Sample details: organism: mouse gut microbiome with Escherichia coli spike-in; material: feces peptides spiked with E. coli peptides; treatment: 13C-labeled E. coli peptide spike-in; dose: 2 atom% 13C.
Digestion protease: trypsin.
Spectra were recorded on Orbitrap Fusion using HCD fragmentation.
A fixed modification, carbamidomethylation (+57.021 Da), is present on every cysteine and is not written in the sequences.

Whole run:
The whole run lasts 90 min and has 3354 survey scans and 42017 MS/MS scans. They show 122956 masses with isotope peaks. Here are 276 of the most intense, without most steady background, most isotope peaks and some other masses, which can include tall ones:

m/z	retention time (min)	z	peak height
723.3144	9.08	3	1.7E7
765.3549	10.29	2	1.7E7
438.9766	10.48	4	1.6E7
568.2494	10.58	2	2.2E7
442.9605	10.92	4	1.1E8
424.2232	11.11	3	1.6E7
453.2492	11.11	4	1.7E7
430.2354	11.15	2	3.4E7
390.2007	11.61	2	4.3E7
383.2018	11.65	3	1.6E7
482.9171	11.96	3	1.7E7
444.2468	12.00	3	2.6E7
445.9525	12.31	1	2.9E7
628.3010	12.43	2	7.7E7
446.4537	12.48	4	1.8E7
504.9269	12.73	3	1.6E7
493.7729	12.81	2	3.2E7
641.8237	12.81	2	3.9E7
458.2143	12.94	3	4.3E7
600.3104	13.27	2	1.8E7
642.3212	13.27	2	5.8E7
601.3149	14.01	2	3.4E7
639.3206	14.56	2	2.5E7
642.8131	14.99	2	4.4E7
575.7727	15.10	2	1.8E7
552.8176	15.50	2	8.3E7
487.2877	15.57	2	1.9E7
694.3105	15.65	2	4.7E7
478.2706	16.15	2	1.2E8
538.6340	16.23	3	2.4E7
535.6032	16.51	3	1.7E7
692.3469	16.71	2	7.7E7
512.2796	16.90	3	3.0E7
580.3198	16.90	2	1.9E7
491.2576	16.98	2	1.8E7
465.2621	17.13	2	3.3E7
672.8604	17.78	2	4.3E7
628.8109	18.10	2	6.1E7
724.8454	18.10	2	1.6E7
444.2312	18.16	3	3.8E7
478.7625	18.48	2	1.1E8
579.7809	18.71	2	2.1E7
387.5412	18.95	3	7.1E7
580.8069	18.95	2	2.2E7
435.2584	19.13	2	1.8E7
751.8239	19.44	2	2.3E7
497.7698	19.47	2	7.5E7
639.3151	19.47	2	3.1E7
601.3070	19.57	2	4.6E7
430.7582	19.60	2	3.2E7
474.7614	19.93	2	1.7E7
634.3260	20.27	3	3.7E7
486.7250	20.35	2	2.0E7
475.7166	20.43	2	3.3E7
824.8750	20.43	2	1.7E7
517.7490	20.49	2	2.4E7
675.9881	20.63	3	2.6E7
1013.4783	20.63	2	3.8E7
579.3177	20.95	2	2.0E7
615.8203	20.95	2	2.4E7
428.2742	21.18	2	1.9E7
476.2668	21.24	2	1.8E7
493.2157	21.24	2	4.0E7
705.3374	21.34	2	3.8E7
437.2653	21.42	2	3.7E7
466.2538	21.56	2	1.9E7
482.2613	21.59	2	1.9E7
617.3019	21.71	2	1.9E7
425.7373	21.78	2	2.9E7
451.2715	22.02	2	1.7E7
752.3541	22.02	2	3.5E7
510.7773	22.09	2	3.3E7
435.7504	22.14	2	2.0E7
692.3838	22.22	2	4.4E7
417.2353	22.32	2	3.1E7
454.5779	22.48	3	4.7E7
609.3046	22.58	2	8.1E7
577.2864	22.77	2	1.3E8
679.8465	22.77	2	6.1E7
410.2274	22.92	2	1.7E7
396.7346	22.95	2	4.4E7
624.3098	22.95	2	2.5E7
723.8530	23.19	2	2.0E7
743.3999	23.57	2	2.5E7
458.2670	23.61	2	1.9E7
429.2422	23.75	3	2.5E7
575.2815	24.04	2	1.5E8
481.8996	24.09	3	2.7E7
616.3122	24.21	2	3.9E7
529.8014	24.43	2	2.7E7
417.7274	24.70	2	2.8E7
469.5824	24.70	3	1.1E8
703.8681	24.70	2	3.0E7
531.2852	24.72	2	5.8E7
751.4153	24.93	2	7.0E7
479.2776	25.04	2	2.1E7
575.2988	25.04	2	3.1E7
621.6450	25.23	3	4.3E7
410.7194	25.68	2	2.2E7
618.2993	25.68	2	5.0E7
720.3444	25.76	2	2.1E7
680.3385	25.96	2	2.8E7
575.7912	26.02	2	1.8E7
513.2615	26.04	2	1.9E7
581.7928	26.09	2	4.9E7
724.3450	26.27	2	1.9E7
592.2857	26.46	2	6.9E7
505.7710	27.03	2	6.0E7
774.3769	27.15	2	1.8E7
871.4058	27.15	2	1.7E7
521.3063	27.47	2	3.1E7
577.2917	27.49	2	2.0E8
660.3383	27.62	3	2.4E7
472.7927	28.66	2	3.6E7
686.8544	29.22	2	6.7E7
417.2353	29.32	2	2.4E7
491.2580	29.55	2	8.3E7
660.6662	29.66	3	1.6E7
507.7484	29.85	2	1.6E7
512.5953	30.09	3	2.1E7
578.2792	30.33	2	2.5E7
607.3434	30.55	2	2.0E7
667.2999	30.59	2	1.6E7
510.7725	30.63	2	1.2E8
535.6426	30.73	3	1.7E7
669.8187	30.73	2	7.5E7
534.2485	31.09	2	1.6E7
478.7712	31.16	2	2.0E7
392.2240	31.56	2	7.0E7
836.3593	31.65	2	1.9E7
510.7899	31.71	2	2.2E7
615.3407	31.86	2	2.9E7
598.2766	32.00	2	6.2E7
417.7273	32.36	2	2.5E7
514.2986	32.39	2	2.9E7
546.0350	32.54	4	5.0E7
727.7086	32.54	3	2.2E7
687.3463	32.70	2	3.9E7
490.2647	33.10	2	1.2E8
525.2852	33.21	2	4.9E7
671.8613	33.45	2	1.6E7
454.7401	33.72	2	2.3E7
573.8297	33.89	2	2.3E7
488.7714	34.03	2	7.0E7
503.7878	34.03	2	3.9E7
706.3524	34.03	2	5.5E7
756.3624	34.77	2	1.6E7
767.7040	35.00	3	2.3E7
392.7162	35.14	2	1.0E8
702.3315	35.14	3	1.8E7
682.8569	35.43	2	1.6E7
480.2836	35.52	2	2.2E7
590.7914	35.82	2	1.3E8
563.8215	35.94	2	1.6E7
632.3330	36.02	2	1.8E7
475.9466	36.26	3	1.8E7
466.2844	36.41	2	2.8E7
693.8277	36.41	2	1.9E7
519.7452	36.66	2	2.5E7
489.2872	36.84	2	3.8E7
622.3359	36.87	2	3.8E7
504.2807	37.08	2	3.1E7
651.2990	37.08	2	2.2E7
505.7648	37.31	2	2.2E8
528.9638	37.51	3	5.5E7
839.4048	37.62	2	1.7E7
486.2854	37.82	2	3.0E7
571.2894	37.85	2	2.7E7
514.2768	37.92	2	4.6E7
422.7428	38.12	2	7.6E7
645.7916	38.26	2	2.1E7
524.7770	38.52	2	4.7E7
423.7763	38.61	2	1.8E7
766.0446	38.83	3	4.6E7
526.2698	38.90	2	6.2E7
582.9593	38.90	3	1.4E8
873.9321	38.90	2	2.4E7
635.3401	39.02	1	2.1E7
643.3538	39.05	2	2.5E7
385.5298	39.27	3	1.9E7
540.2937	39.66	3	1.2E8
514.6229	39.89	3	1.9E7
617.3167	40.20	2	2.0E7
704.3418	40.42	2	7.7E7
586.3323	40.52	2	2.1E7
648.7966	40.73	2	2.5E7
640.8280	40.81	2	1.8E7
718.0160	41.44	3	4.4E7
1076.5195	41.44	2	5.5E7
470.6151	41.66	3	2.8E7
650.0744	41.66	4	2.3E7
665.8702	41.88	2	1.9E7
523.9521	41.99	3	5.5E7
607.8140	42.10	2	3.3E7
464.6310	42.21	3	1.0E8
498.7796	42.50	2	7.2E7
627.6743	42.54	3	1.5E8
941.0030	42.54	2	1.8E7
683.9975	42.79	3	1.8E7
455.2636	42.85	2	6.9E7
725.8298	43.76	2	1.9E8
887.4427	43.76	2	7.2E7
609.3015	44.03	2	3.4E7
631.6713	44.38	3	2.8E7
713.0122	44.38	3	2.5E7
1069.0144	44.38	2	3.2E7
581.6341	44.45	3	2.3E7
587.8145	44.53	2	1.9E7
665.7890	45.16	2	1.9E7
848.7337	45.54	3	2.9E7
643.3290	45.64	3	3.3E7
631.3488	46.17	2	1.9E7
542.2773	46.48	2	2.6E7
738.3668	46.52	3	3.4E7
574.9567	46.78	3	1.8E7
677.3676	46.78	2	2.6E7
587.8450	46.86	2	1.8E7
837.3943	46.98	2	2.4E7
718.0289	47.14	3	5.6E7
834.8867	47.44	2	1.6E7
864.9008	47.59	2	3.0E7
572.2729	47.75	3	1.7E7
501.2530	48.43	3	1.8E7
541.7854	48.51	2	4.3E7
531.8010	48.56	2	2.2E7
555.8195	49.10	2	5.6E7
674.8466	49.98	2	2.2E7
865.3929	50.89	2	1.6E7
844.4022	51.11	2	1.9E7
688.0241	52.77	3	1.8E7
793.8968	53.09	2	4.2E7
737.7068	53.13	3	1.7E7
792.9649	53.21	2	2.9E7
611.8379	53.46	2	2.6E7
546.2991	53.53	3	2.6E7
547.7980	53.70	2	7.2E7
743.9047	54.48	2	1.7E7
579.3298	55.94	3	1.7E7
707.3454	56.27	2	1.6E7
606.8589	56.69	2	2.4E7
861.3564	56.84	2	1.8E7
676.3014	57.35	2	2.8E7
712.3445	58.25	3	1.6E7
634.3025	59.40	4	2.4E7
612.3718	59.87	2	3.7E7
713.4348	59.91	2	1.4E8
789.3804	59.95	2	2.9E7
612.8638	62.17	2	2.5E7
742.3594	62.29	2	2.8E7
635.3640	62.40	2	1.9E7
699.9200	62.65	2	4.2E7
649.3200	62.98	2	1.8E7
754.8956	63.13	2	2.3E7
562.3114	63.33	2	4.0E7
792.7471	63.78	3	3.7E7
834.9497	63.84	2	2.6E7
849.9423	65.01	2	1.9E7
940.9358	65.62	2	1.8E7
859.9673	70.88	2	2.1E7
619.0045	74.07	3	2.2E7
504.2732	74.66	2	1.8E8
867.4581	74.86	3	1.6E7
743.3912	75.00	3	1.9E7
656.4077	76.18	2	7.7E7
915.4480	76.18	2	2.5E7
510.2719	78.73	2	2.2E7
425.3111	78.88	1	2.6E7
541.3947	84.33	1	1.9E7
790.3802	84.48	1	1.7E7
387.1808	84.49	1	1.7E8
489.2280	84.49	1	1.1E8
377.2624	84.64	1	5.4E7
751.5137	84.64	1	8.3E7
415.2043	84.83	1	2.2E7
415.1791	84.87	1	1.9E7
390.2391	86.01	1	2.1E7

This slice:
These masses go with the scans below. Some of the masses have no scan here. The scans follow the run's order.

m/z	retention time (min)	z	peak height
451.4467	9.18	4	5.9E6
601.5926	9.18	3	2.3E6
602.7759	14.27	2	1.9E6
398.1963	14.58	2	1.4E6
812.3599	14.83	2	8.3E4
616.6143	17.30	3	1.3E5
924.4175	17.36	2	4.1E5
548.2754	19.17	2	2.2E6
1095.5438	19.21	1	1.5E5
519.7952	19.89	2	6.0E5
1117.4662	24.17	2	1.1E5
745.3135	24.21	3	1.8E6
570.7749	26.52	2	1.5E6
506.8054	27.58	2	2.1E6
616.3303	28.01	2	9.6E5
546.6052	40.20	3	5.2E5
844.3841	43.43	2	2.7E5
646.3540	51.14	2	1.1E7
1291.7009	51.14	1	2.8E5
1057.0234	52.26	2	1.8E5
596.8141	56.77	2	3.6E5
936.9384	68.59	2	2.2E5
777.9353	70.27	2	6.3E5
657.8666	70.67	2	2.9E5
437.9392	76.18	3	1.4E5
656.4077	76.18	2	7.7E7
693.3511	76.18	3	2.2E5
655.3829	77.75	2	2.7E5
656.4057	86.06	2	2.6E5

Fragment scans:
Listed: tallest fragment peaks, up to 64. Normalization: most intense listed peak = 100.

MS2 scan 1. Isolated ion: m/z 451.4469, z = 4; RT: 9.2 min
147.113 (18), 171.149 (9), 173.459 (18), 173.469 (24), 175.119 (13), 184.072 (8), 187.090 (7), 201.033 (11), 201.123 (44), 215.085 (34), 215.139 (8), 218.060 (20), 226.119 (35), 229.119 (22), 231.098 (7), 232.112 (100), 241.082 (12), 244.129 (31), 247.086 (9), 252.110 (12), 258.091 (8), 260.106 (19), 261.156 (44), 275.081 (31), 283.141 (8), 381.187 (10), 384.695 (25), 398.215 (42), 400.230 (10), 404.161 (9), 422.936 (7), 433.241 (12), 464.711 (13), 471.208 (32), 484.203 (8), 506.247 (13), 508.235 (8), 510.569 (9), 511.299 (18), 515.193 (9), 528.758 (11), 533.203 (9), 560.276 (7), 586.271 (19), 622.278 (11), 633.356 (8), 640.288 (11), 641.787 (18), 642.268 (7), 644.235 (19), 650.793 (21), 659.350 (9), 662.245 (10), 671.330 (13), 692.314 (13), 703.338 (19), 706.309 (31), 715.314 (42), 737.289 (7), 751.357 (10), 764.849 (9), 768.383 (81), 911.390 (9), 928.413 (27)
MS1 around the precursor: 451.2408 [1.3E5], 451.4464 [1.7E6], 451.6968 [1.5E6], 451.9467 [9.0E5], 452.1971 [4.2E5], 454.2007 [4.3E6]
Putative peptide: GGCVEEDKCPCIHNK (prob. 0.99)
Matched peaks:
147.113,y1
201.123,internal VE-CO
218.060,internal GC
229.119,internal VE
232.112,internal CV-CO
244.129,y2-NH3
247.086,a3
252.110,internal HN
258.091,internal CP
260.106,internal CV
261.156,y2
275.081,b3
381.187,y3-NH3
384.695,y6++
398.215,y3
404.161,internal DKC
422.936,y13++++
464.711,y7++
508.235,internal PCIH
511.299,y4
528.758,y8++
533.203,internal EDKC
586.271,y9++
622.278,internal PCIHN
641.787,y10-H2O++
650.793,y10++
671.330,y5
706.309,y11-H2O++
715.314,y11++
751.357,y6-NH3
764.849,y12++
768.383,y6
911.390,y7-NH3
928.413,y7

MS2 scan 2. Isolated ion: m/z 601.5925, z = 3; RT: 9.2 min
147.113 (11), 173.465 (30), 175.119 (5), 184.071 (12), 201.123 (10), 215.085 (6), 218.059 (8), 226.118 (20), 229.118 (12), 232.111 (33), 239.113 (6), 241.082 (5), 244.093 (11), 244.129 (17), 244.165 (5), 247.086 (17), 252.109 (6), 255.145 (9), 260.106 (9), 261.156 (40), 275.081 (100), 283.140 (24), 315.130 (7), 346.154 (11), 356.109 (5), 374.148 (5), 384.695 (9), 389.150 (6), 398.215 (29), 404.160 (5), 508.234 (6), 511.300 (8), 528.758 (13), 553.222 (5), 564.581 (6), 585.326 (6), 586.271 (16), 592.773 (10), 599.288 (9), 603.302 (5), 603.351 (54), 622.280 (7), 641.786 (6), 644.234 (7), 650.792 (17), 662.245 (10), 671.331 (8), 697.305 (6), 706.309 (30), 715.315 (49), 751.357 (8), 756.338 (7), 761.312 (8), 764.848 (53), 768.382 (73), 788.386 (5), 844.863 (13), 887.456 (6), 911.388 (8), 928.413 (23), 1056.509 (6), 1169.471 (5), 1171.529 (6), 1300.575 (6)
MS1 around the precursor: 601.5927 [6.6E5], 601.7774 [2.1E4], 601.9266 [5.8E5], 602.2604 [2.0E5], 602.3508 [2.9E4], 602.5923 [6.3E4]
The same neutral mass as scan 1, at another charge and at about the same time. Recurring here: that scan's y6, y6++, y7, y8++, y9++, y10++, y11++ and y12++.
Putative peptide: GGCVEEDKCPCIHNK (prob. 0.99)
Matched peaks:
147.113,y1
201.123,internal VE-CO
218.059,internal GC
229.118,internal VE
232.111,internal CV-CO
244.129,y2-NH3
247.086,a3
252.109,internal HN
260.106,internal CV
261.156,y2
275.081,b3
346.154,a4
374.148,b4
384.695,y6++
389.150,internal CVE
398.215,y3
404.160,internal DKC
508.234,internal PCIH
511.300,y4
528.758,y8++
586.271,y9++
622.280,internal PCIHN
641.786,y10-H2O++
650.792,y10++
671.331,y5
706.309,y11-H2O++
715.315,y11++
751.357,y6-NH3
756.338,y12-NH3++
764.848,y12++
768.382,y6
844.863,y13++
911.388,y7-NH3
928.413,y7
1056.509,y8
1171.529,y9
1300.575,y10

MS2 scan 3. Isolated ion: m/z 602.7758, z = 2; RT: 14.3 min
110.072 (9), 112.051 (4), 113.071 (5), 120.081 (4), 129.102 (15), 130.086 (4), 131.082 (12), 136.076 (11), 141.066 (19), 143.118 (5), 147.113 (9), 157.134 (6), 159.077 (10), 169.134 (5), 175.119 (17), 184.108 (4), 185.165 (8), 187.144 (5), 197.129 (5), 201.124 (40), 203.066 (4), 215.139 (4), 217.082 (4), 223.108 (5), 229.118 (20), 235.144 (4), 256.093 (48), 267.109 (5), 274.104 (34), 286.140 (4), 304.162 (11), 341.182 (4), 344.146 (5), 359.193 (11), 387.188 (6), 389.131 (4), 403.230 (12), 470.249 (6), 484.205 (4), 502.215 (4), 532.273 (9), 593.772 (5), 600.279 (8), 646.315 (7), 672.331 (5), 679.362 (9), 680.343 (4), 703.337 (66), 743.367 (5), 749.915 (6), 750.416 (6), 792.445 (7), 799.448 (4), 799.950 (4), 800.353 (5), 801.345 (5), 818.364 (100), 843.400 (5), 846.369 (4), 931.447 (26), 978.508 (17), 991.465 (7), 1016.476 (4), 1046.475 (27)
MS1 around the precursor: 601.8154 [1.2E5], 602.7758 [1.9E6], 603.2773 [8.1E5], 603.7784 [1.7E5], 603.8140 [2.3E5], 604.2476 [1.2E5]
Putative peptide: GTDLDGNEVER (prob. 0.99)
Matched peaks:
131.082,a2
141.066,b2-H2O
159.077,b2
175.119,y1
201.124,internal DL-CO
217.082,internal TD
229.118,internal DL
256.093,b3-H2O
274.104,b3
286.140,internal LDG
304.162,y2
344.146,internal DLD
359.193,a4
387.188,b4
403.230,y3
484.205,b5-H2O
502.215,b5
532.273,y4
593.772,precursor-H2O++
646.315,y5
703.337,y6
800.353,y7-H2O
801.345,y7-NH3
818.364,y7
931.447,y8
1046.475,y9

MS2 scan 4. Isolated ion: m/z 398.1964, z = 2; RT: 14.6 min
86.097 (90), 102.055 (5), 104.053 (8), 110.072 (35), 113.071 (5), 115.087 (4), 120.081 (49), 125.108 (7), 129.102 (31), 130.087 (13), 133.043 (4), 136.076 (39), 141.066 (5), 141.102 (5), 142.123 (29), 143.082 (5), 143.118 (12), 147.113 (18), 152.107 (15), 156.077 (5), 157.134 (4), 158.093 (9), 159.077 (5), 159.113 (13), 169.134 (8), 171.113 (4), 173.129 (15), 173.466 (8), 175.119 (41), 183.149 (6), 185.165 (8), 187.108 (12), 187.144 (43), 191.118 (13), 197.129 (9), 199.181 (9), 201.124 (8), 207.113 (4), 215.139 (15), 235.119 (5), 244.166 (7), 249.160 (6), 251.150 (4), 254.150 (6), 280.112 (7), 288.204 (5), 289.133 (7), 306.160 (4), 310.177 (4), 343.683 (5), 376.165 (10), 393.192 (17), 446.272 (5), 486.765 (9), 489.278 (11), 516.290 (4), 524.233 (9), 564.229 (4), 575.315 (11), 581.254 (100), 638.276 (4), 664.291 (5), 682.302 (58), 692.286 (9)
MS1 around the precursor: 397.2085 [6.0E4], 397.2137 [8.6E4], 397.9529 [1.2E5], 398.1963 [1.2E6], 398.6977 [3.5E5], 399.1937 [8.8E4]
Putative peptide: LTGMSMR (prob. 0.95)
Matched peaks:
86.097,immonium L/I
104.053,immonium M
141.066,internal TG-H2O
158.093,y1-NH3
159.077,internal TG
175.119,y1
187.144,a2
197.129,b2-H2O
215.139,b2
244.166,a3
254.150,b3-H2O
289.133,y2-NH3
306.160,y2
376.165,y3-NH3
393.192,y3
524.233,y4
564.229,y5-NH3
581.254,y5
664.291,y6-H2O
682.302,y6

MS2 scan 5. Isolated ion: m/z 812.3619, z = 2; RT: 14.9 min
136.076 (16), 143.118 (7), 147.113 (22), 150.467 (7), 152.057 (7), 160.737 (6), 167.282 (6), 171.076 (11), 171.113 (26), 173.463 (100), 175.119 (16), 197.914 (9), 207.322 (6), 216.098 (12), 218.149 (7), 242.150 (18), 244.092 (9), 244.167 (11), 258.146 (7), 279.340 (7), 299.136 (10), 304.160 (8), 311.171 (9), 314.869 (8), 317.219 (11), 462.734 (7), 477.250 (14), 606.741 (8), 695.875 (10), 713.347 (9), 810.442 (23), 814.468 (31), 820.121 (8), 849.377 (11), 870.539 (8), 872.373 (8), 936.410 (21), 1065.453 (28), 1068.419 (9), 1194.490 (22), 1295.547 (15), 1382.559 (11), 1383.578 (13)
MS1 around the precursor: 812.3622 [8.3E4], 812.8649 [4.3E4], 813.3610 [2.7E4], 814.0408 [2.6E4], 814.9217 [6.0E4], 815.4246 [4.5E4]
Putative peptide: LGASTEESEENCAVK (prob. 0.99)
Matched peaks:
143.118,a2
147.113,y1
171.113,b2
216.098,internal GAS
242.150,b3
311.171,b4-H2O
317.219,y3
477.250,y4
849.377,y7
936.410,y8
1065.453,y9
1194.490,y10
1295.547,y11

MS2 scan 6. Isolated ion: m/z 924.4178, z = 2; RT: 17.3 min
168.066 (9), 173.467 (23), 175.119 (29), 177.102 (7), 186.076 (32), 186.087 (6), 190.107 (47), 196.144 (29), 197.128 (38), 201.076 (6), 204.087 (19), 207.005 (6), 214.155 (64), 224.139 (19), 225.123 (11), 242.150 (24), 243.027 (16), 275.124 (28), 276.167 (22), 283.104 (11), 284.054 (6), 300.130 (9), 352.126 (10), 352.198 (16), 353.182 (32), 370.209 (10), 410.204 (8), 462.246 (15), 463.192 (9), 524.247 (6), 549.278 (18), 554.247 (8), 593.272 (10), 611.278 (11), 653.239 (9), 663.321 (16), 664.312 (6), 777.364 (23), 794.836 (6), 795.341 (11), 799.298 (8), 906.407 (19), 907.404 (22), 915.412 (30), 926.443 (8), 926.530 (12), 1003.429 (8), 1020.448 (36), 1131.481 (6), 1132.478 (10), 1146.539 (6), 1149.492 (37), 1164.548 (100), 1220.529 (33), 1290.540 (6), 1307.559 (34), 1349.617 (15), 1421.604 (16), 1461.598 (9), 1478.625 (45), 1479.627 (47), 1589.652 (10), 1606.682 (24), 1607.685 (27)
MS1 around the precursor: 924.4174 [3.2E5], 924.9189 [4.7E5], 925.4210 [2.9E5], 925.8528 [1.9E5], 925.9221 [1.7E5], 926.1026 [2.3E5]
Putative peptide: QIQGNSAENENNSWTR (prob. 0.99)
Matched peaks:
175.119,y1
186.087,internal QG
214.155,a2
224.139,b2-H2O
225.123,b2-NH3
242.150,b2
276.167,y2
300.130,internal QGN
352.198,b3-H2O
353.182,b3-NH3
370.209,b3
410.204,b4-NH3
462.246,y3
524.247,b5-NH3
549.278,y4
611.278,b6-NH3
663.321,y5
777.364,y6
794.836,y14-H2O++
795.341,y14-H2O++ 13C
906.407,y7
915.412,precursor-H2O++
1003.429,y8-NH3
1020.448,y8
1131.481,y9-H2O
1149.492,y9
1220.529,y10
1290.540,y11-NH3
1307.559,y11
1421.604,y12
1461.598,y13-NH3
1478.625,y13
1479.627,y13 13C
1589.652,y14-NH3
1606.682,y14
1607.685,y14 13C

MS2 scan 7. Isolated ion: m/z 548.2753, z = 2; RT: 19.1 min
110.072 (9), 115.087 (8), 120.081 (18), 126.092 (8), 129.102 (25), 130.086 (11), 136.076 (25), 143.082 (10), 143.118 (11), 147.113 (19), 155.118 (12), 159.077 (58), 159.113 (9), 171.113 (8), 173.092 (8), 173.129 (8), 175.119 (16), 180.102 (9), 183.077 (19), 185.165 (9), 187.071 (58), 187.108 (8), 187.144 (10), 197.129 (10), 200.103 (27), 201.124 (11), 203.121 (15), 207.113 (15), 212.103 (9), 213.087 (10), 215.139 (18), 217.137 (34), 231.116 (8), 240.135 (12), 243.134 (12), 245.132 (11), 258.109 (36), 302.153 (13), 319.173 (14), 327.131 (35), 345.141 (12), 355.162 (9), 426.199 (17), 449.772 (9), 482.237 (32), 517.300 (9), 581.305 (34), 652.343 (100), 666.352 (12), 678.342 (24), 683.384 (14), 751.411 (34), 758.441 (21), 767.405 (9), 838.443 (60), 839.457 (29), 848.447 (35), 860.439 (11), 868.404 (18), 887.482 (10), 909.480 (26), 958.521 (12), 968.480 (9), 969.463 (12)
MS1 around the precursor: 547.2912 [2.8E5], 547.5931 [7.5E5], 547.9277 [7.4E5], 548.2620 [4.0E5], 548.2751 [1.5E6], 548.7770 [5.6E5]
Putative peptide: DAAATAIYGSR (prob. 0.99)
Matched peaks:
136.076,immonium Y
159.077,a2
175.119,y1
187.071,b2
258.109,b3
319.173,y3
482.237,y4
666.352,y6
767.405,y7
838.443,y8
909.480,y9

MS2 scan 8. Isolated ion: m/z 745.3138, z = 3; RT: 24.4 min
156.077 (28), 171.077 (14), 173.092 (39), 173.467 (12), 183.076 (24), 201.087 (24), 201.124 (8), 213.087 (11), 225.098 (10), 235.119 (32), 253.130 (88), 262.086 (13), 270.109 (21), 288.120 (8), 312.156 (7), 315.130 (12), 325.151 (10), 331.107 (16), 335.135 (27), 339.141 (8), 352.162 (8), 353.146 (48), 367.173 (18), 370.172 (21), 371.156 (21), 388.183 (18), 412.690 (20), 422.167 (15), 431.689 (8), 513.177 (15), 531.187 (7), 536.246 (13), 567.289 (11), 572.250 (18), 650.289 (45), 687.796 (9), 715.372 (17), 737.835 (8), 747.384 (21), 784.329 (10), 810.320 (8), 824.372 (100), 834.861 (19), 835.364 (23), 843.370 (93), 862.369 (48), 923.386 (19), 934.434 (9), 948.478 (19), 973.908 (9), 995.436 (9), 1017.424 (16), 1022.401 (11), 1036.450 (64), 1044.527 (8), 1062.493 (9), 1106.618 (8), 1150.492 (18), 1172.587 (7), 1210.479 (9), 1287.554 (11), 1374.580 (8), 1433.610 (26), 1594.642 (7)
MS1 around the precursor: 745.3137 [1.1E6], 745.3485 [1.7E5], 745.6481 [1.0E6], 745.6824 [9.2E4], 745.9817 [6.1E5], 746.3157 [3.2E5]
Putative peptide: EASTCPDVSHNPDPCSLNPH (prob. 0.99)
Matched peaks:
156.077,y1
173.092,a2
183.076,b2-H2O
201.087,b2
201.124,internal SL
213.087,internal PD
225.098,internal SH
235.119,y2-H2O
253.130,y2
262.086,internal TC
270.109,b3-H2O
288.120,b3
312.156,internal PDV
339.141,internal SHN
367.173,y3
371.156,b4-H2O
412.690,y7++
531.187,b5-H2O
536.246,internal PDVSH
567.289,y5
572.250,internal PCSLN
650.289,internal PDVSHN
687.796,y12++
824.372,y7
834.861,y15-NH3++
835.364,y15-NH3++ 13C
843.370,y15++
923.386,y16++
973.908,y17++
1017.424,y18++
1036.450,y9
1150.492,y10
1287.554,y11
1374.580,y12

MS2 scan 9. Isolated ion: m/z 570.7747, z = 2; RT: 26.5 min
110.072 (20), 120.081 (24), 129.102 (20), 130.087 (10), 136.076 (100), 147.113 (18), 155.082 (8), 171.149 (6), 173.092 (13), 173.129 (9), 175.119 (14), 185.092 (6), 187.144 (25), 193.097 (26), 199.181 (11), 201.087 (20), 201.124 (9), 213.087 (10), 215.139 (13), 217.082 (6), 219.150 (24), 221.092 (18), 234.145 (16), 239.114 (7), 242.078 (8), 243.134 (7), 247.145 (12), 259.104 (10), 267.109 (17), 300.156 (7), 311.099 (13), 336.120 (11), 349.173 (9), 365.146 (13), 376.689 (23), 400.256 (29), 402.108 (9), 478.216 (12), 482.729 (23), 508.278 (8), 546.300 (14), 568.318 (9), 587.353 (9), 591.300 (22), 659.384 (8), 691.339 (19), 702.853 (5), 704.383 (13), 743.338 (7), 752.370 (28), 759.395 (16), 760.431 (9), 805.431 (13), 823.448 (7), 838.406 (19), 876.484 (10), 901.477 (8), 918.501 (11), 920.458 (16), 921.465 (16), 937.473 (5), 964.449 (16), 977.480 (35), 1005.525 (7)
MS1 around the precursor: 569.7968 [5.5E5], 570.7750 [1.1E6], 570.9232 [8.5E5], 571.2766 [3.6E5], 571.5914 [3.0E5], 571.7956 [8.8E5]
Putative peptide: YGDTLLEDSK (prob. 0.99)
Matched peaks:
129.102,y1-H2O
130.087,y1-NH3
136.076,immonium Y
147.113,y1
193.097,a2
221.092,b2
234.145,y2
336.120,b3
349.173,y3
478.216,y4
591.300,y5
704.383,y6
805.431,y7
920.458,y8
921.465,y8 13C
977.480,y9
Likely interfering peptide: GYGTTLGNSLR (2+, m/z 569.80): y1 175.119, y5 546.300, y6 659.384, y7 760.431, y9 918.501

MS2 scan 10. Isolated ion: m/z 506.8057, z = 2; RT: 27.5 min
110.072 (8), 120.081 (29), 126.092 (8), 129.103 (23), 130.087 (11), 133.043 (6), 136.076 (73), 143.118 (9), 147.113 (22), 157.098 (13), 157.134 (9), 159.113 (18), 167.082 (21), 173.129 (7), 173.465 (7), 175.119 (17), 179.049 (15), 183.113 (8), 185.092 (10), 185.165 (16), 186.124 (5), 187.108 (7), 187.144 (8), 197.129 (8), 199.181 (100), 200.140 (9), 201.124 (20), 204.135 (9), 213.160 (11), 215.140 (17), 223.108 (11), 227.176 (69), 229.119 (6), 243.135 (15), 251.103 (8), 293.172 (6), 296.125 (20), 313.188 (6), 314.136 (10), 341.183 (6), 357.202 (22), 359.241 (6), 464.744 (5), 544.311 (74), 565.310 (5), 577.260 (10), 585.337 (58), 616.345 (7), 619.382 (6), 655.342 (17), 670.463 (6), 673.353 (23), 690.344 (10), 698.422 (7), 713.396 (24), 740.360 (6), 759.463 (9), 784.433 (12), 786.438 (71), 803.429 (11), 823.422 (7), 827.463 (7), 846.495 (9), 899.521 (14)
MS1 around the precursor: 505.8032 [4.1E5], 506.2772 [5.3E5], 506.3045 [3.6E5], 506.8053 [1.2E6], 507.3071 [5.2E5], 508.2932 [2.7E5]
Putative peptide: ILIEPSGVGK (prob. 0.98)
Matched peaks:
129.103,y1-H2O
130.087,y1-NH3
147.113,y1
186.124,y2-H2O
187.108,y2-NH3
199.181,a2
204.135,y2
227.176,b2
296.125,internal EPS-H2O
314.136,internal EPS
341.183,internal PSGV
544.311,y6
655.342,y7-H2O
673.353,y7
786.438,y8
899.521,y9

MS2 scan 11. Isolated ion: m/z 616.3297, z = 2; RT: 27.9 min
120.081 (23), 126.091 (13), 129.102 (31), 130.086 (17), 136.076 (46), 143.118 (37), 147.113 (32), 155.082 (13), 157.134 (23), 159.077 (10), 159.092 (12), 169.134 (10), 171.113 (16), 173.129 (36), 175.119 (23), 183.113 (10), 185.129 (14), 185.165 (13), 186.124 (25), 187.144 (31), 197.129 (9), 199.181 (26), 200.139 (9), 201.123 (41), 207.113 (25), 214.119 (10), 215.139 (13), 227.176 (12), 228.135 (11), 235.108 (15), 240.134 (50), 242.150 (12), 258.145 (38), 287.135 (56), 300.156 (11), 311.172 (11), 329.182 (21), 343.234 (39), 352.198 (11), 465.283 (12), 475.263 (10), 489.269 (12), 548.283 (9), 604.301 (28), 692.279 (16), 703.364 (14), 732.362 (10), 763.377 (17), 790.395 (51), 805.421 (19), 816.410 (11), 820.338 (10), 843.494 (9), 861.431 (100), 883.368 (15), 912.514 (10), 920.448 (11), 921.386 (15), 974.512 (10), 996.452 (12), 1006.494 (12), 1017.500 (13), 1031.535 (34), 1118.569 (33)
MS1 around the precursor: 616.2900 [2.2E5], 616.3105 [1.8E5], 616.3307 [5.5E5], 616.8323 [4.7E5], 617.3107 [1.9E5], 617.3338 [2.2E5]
Putative peptide: ISGIASVDDQVK (prob. 0.99)
Matched peaks:
129.102,y1-H2O
130.086,y1-NH3
147.113,y1
173.129,a2
183.113,b2-H2O
201.123,b2
240.134,b3-H2O
242.150,internal GIA
258.145,b3
329.182,internal SGIA
489.269,y4
703.364,y6
790.395,y7
861.431,y8
974.512,y9
1031.535,y10
1118.569,y11

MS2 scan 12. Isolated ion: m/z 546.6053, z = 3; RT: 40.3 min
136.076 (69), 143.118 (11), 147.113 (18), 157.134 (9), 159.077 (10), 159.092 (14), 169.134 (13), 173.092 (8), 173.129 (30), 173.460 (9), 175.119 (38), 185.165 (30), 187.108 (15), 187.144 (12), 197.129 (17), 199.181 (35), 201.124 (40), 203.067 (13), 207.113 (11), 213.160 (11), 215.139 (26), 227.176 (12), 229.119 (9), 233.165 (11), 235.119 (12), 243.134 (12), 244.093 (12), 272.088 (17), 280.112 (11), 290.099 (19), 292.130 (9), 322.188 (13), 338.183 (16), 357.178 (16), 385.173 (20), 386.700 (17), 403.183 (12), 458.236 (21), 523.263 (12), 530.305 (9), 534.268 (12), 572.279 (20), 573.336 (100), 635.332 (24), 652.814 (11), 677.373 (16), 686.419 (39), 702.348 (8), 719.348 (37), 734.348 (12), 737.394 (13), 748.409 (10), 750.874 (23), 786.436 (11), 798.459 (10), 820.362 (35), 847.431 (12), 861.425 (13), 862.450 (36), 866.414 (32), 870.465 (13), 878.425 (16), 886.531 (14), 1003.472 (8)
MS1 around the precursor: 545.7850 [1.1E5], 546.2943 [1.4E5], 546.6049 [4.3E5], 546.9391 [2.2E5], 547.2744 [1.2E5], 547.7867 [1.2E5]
Putative peptide: HPVIGMHFFNPADR (prob. 0.99)
Matched peaks:
175.119,y1
235.119,b2
386.700,b7++
458.236,y4
572.279,y5
635.332,b6
652.814,y11++
702.348,y12++
719.348,y6
750.874,y13++
866.414,y7
1003.472,y8

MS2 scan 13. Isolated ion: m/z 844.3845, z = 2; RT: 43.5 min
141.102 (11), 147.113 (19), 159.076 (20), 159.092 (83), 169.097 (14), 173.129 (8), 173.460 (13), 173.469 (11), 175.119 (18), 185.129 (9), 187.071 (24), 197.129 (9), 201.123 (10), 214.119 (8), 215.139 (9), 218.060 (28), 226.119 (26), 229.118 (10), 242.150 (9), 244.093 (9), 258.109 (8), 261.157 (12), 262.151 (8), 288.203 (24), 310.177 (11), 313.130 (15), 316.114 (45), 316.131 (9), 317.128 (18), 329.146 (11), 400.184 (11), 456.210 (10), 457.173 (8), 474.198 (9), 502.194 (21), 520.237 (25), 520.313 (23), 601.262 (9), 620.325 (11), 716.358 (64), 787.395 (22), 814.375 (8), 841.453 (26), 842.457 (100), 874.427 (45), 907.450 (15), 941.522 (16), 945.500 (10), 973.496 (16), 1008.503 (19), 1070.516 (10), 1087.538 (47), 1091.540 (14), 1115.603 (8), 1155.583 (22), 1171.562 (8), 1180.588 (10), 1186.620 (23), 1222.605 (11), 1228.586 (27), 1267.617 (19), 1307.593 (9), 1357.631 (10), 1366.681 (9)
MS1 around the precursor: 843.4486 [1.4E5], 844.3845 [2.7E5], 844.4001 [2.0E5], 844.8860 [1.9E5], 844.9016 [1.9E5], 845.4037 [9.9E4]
Putative peptide: GSWEGYTGENSPLYK (prob. 0.99)
Matched peaks:
147.113,y1
159.092,immonium W
310.177,y2
313.130,b3-H2O
520.313,y4
907.450,y8
1008.503,y9
1171.562,y10
1228.586,y11
1357.631,y12

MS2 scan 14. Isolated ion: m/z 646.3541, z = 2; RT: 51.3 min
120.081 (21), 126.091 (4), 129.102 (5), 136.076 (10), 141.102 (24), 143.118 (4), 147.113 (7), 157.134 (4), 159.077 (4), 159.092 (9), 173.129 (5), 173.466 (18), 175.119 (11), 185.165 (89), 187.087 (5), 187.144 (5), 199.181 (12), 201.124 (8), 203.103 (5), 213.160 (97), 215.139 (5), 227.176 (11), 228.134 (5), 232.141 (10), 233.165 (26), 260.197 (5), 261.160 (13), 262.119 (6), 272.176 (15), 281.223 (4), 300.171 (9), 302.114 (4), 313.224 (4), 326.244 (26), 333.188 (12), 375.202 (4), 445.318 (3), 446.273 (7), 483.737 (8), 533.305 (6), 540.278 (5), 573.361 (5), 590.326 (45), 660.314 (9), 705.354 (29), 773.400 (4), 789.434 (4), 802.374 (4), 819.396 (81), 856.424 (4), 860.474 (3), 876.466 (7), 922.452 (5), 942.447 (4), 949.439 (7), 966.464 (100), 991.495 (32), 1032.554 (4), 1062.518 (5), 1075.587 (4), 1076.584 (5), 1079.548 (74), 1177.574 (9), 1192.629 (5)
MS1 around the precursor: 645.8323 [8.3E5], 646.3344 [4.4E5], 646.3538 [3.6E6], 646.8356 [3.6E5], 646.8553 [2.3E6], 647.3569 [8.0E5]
Putative peptide: VLLFNDGSITGR (prob. 0.99)
Matched peaks:
120.081,immonium F
159.077,internal TG
173.129,internal SI-CO
175.119,y1
185.165,a2
187.144,internal IT-CO
199.181,internal LL-CO
201.124,internal SI
213.160,b2
215.139,internal IT
227.176,internal LL
232.141,y2
233.165,internal LF-CO
261.160,internal LF
262.119,internal FN
326.244,b3
333.188,y3
375.202,internal LFN
446.273,y4
483.737,y9++
533.305,y5
540.278,y10++
590.326,y6
705.354,y7
802.374,y8-NH3
819.396,y8
949.439,y9-NH3
966.464,y9
1062.518,y10-NH3
1079.548,y10
1192.629,y11

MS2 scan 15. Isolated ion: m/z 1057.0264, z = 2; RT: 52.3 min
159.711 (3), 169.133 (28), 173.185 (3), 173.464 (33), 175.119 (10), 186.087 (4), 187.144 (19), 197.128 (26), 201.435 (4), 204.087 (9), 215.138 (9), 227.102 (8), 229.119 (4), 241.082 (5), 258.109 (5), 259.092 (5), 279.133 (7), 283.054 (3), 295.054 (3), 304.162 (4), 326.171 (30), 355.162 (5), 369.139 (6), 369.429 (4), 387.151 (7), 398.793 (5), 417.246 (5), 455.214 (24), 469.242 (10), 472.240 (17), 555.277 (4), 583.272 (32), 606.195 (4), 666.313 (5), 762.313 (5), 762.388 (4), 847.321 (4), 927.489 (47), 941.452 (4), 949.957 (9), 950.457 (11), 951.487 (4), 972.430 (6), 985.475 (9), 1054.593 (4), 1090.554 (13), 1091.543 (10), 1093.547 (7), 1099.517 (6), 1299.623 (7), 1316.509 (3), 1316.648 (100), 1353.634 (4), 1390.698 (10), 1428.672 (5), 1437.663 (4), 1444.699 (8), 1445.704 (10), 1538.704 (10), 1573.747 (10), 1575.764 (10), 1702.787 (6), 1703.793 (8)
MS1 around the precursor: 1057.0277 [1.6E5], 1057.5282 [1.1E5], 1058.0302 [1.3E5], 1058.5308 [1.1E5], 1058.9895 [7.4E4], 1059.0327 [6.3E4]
Putative peptide: TIPVEEQPEYPGNLELER (prob. 0.99)
Matched peaks:
175.119,y1
187.144,a2
197.128,b2-H2O
215.138,b2
227.102,internal PE
229.119,internal VE
241.082,internal EE-H2O
258.109,internal EQ
259.092,internal EE
304.162,y2
326.171,internal PVE
355.162,internal EQP
369.139,internal EEQ-H2O
387.151,internal EEQ
417.246,y3
455.214,internal PVEE
583.272,internal PVEEQ
927.489,y8
941.452,y16-NH3++
949.957,y16++
950.457,y16++ 13C
1090.554,y9
1299.623,y11-NH3
1316.648,y11
1437.663,b13-NH3
1444.699,y12
1445.704,y12 13C
1573.747,y13
1702.787,y14
1703.793,y14 13C

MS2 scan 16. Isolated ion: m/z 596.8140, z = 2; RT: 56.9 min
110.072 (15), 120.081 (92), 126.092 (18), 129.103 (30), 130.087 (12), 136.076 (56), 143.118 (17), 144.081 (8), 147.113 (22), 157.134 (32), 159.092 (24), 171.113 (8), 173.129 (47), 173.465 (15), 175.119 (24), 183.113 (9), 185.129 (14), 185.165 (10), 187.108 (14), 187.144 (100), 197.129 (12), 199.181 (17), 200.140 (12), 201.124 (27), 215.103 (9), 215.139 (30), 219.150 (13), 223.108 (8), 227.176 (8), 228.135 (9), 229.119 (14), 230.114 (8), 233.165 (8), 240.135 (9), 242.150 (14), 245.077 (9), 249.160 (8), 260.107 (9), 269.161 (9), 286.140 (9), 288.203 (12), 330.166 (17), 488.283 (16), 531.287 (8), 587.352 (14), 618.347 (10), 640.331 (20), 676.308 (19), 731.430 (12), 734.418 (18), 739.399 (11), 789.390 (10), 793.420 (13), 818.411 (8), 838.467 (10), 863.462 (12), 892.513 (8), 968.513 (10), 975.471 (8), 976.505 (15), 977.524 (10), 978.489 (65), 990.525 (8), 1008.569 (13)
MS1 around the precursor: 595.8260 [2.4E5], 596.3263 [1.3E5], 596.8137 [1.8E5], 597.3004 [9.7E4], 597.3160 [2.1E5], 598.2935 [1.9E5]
Putative peptide: TLDEFVAEIR (prob. 0.99)
Matched peaks:
120.081,immonium F
175.119,y1
187.144,a2
197.129,b2-H2O
215.139,b2
288.203,y2
330.166,b3
488.283,y4
587.352,y5
734.418,y6
863.462,y7
978.489,y8

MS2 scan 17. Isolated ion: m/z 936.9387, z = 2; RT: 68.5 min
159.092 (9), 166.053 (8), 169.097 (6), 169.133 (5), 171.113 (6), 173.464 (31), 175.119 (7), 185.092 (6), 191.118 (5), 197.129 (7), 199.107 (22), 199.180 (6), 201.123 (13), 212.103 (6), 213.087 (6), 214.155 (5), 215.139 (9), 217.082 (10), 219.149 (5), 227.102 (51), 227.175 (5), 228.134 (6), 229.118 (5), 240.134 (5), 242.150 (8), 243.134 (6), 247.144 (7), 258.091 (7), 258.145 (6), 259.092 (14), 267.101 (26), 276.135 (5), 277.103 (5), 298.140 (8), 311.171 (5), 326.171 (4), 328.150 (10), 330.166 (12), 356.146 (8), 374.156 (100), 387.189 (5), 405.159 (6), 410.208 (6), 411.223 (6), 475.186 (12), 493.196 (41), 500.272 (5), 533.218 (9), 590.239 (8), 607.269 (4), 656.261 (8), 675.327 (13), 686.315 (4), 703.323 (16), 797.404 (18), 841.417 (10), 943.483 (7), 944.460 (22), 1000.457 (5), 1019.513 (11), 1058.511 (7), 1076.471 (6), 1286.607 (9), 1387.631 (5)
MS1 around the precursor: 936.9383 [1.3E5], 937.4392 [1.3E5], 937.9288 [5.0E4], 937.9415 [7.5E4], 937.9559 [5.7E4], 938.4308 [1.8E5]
Putative peptide: ITGLDPAEPCFQGLPEE (prob. 0.90)
Matched peaks:
197.129,b2-H2O
215.139,b2
259.092,y2-H2O
277.103,y2
298.140,internal PAE
326.171,internal LDP
356.146,y3-H2O
374.156,y3
387.189,internal TGLD
405.159,internal PCF
500.272,b5
533.218,internal PCFQ
590.239,internal PCFQG
703.323,internal PCFQGL
797.404,b8
1076.471,y9

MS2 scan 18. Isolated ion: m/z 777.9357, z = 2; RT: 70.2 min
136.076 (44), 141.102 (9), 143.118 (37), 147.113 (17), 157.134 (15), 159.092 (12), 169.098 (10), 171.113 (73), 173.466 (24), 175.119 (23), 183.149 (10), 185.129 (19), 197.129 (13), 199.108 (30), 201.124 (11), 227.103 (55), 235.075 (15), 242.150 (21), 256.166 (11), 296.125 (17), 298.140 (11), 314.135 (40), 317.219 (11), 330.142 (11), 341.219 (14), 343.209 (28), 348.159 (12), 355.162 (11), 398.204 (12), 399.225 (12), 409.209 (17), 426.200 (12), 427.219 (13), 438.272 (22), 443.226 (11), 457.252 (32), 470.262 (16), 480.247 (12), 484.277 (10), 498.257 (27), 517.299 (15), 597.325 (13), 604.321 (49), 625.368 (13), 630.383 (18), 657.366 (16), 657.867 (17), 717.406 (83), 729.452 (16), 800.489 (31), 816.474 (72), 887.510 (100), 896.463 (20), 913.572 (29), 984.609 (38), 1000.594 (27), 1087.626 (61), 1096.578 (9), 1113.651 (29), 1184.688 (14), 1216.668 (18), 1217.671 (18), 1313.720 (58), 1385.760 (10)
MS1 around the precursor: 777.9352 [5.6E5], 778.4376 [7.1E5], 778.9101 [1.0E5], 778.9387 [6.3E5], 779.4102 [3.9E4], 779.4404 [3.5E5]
Putative peptide: VAAPESLAVLFNPAR (prob. 0.99)
Matched peaks:
141.102,internal AP-CO
143.118,a2
157.134,internal LA-CO
169.098,internal AP
171.113,b2
175.119,y1
185.129,internal LA
199.108,internal PE-CO
201.124,internal SL
227.103,internal PE
242.150,b3
296.125,internal PES-H2O
298.140,internal APE
314.135,internal PES
343.209,y3
427.219,internal PESL
457.252,y4
498.257,internal PESLA
597.325,internal PESLAV
604.321,y5
657.366,y12++
657.867,y12++ 13C
717.406,y6
816.474,y7
887.510,y8
1000.594,y9
1087.626,y10
1216.668,y11
1217.671,y11 13C
1313.720,y12

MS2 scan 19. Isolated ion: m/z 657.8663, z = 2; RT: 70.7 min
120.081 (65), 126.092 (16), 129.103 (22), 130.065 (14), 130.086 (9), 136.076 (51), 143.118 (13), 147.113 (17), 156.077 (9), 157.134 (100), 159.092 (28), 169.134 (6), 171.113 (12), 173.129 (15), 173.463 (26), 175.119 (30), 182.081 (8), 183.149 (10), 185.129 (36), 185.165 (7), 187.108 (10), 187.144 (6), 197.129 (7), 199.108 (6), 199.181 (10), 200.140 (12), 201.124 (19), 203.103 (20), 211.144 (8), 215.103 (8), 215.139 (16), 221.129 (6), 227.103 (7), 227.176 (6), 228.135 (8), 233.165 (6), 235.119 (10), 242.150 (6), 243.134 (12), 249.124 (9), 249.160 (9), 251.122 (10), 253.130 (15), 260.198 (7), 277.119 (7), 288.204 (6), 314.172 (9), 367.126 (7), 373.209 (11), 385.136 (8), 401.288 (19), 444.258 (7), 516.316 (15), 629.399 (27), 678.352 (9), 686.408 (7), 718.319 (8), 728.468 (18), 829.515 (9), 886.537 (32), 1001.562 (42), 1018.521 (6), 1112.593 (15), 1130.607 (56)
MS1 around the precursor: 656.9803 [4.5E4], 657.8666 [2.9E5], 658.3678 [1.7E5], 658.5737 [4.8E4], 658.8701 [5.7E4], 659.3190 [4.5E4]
Putative peptide: AIEDGTVLDLLR (prob. 0.99)
Matched peaks:
157.134,a2
175.119,y1
185.129,b2
288.204,y2
314.172,b3
401.288,y3
516.316,y4
629.399,y5
728.468,y6
829.515,y7
886.537,y8
1001.562,y9
1112.593,y10-H2O
1130.607,y10

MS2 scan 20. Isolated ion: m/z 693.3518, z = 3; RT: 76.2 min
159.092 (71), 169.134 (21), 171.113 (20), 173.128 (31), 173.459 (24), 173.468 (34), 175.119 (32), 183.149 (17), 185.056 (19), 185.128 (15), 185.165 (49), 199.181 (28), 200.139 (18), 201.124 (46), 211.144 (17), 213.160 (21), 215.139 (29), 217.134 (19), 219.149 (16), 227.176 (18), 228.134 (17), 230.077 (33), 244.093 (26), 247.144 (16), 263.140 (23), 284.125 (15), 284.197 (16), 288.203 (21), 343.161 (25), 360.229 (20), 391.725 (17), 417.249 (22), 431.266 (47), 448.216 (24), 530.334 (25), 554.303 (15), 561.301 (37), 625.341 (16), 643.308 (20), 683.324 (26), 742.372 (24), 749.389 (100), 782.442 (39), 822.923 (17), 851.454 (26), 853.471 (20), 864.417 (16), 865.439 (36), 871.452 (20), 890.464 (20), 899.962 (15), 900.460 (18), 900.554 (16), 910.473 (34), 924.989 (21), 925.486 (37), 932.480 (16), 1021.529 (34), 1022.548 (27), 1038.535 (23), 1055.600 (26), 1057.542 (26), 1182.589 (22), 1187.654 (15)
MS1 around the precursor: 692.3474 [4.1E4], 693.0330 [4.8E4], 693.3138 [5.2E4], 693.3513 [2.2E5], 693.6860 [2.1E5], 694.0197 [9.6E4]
Putative peptide: DNFDDLNLLKDTLLSEGR (prob. 0.90)
Matched peaks:
175.119,y1
230.077,b2
448.216,y4
561.301,y5
643.308,b11-H2O++
851.454,y15++
890.464,y8
924.989,y16++
925.486,y16++ 13C

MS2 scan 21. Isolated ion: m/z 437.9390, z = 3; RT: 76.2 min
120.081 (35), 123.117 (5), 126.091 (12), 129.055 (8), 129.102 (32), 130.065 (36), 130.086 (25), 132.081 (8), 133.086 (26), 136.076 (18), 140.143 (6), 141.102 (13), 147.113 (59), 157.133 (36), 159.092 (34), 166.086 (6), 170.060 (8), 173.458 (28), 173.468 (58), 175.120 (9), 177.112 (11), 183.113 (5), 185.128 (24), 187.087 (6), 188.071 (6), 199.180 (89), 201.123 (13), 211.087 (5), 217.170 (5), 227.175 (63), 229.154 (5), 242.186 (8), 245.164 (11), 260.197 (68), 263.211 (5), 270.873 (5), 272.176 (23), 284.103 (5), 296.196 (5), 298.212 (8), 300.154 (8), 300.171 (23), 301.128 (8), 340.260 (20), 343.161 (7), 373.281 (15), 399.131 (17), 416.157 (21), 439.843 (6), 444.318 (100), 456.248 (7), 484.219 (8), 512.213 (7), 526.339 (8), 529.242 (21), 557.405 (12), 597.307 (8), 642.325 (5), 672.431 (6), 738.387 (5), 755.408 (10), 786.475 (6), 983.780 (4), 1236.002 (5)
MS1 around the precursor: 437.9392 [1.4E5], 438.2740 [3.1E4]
Putative peptide: LLLWNDIAIIK (prob. 0.99)
Matched peaks:
129.102,y1-H2O
130.086,y1-NH3
147.113,y1
157.133,internal IA-CO
159.092,immonium W
185.128,internal IA
199.180,a2
227.175,b2
242.186,y2-H2O
260.197,y2
272.176,internal LW-CO
298.212,internal IAI
300.154,internal DIA
300.171,internal LW
301.128,internal WN
340.260,b3
343.161,internal NDI
373.281,y3
416.157,internal WND
444.318,y4
526.339,b4
529.242,internal LWND
557.405,y5
672.431,y6
738.387,b6-NH3
755.408,b6
786.475,y7

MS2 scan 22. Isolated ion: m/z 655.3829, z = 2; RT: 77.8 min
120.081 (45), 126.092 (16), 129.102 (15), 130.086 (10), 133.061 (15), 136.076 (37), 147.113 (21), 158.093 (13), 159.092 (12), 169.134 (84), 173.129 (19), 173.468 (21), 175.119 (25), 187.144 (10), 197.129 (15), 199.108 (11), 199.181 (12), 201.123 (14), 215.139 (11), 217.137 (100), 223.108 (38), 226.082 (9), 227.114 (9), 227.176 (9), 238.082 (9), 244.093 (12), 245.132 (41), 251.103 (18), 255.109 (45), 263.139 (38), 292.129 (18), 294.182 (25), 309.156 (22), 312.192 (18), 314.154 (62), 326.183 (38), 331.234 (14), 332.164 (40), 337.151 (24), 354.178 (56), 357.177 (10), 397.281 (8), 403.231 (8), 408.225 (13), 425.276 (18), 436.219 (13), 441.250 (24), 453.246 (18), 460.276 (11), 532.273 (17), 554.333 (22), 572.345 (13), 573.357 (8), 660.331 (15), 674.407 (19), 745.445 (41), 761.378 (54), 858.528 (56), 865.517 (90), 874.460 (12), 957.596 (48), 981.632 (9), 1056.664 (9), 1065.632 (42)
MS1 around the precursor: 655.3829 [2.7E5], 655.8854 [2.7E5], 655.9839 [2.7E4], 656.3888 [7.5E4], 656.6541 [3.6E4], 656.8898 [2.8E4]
Putative peptide: IMSIPTILFFK (prob. 0.99)
Matched peaks:
120.081,immonium F
129.102,y1-H2O
130.086,y1-NH3
147.113,y1
217.137,a2
245.132,b2
294.182,y2
312.192,internal IPT
314.154,b3-H2O
332.164,b3
408.225,internal LFF
425.276,internal IPTI
441.250,y3
554.333,y4
572.345,internal PTILF
865.517,y7
1065.632,y9

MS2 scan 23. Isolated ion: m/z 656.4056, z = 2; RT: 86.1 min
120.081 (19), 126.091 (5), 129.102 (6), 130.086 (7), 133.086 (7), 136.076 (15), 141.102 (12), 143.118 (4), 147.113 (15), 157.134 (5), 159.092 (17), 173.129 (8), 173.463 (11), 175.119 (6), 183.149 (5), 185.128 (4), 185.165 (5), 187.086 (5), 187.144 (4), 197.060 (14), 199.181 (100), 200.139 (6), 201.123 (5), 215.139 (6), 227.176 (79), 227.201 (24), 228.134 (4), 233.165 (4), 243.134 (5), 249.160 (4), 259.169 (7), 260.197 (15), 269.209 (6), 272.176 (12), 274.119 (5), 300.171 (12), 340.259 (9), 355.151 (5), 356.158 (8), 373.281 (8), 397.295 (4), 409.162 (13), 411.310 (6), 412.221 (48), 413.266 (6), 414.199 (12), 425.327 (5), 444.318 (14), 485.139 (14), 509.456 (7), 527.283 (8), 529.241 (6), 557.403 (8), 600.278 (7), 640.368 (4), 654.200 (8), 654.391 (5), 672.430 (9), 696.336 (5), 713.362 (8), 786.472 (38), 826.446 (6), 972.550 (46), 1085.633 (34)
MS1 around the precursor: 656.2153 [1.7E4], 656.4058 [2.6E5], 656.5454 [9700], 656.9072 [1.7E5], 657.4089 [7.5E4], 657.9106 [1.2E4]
The same neutral mass as scan 21, in a different charge state, but 10 min later. The peaks in common include that scan's b3, y1, y2, y3, y4, y5, y6 and y7.
Putative peptide: LLLWNDIAIIK (prob. 0.99)
Matched peaks:
129.102,y1-H2O
130.086,y1-NH3
147.113,y1
157.134,internal IA-CO
159.092,immonium W
185.128,internal IA
199.181,a2
227.176,b2
260.197,y2
272.176,internal LW-CO
300.171,internal LW
340.259,b3
373.281,y3
414.199,internal NDIA
444.318,y4
529.241,internal LWND
557.403,y5
672.430,y6
786.472,y7
972.550,y8
1085.633,y9

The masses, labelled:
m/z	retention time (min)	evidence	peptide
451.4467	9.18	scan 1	GGCVEEDKCPCIHNK
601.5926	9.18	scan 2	GGCVEEDKCPCIHNK
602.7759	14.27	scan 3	GTDLDGNEVER
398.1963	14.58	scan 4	LTGMSMR
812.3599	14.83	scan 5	LGASTEESEENCAVK
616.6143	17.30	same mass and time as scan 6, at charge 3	QIQGNSAENENNSWTR
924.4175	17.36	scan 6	QIQGNSAENENNSWTR
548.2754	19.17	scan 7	DAAATAIYGSR
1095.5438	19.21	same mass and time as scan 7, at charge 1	DAAATAIYGSR
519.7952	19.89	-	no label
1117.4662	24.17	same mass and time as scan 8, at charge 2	EASTCPDVSHNPDPCSLNPH
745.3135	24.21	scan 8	EASTCPDVSHNPDPCSLNPH
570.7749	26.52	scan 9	YGDTLLEDSK
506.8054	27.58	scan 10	ILIEPSGVGK
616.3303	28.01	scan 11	ISGIASVDDQVK
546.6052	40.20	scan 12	HPVIGMHFFNPADR
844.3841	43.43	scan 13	GSWEGYTGENSPLYK
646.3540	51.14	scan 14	VLLFNDGSITGR
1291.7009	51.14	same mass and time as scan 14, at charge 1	VLLFNDGSITGR
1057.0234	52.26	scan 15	TIPVEEQPEYPGNLELER
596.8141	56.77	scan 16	TLDEFVAEIR
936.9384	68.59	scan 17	ITGLDPAEPCFQGLPEE
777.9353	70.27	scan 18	VAAPESLAVLFNPAR
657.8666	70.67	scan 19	AIEDGTVLDLLR
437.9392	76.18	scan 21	LLLWNDIAIIK
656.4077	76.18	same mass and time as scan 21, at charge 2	LLLWNDIAIIK
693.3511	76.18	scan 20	DNFDDLNLLKDTLLSEGR
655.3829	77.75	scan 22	IMSIPTILFFK
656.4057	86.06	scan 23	LLLWNDIAIIK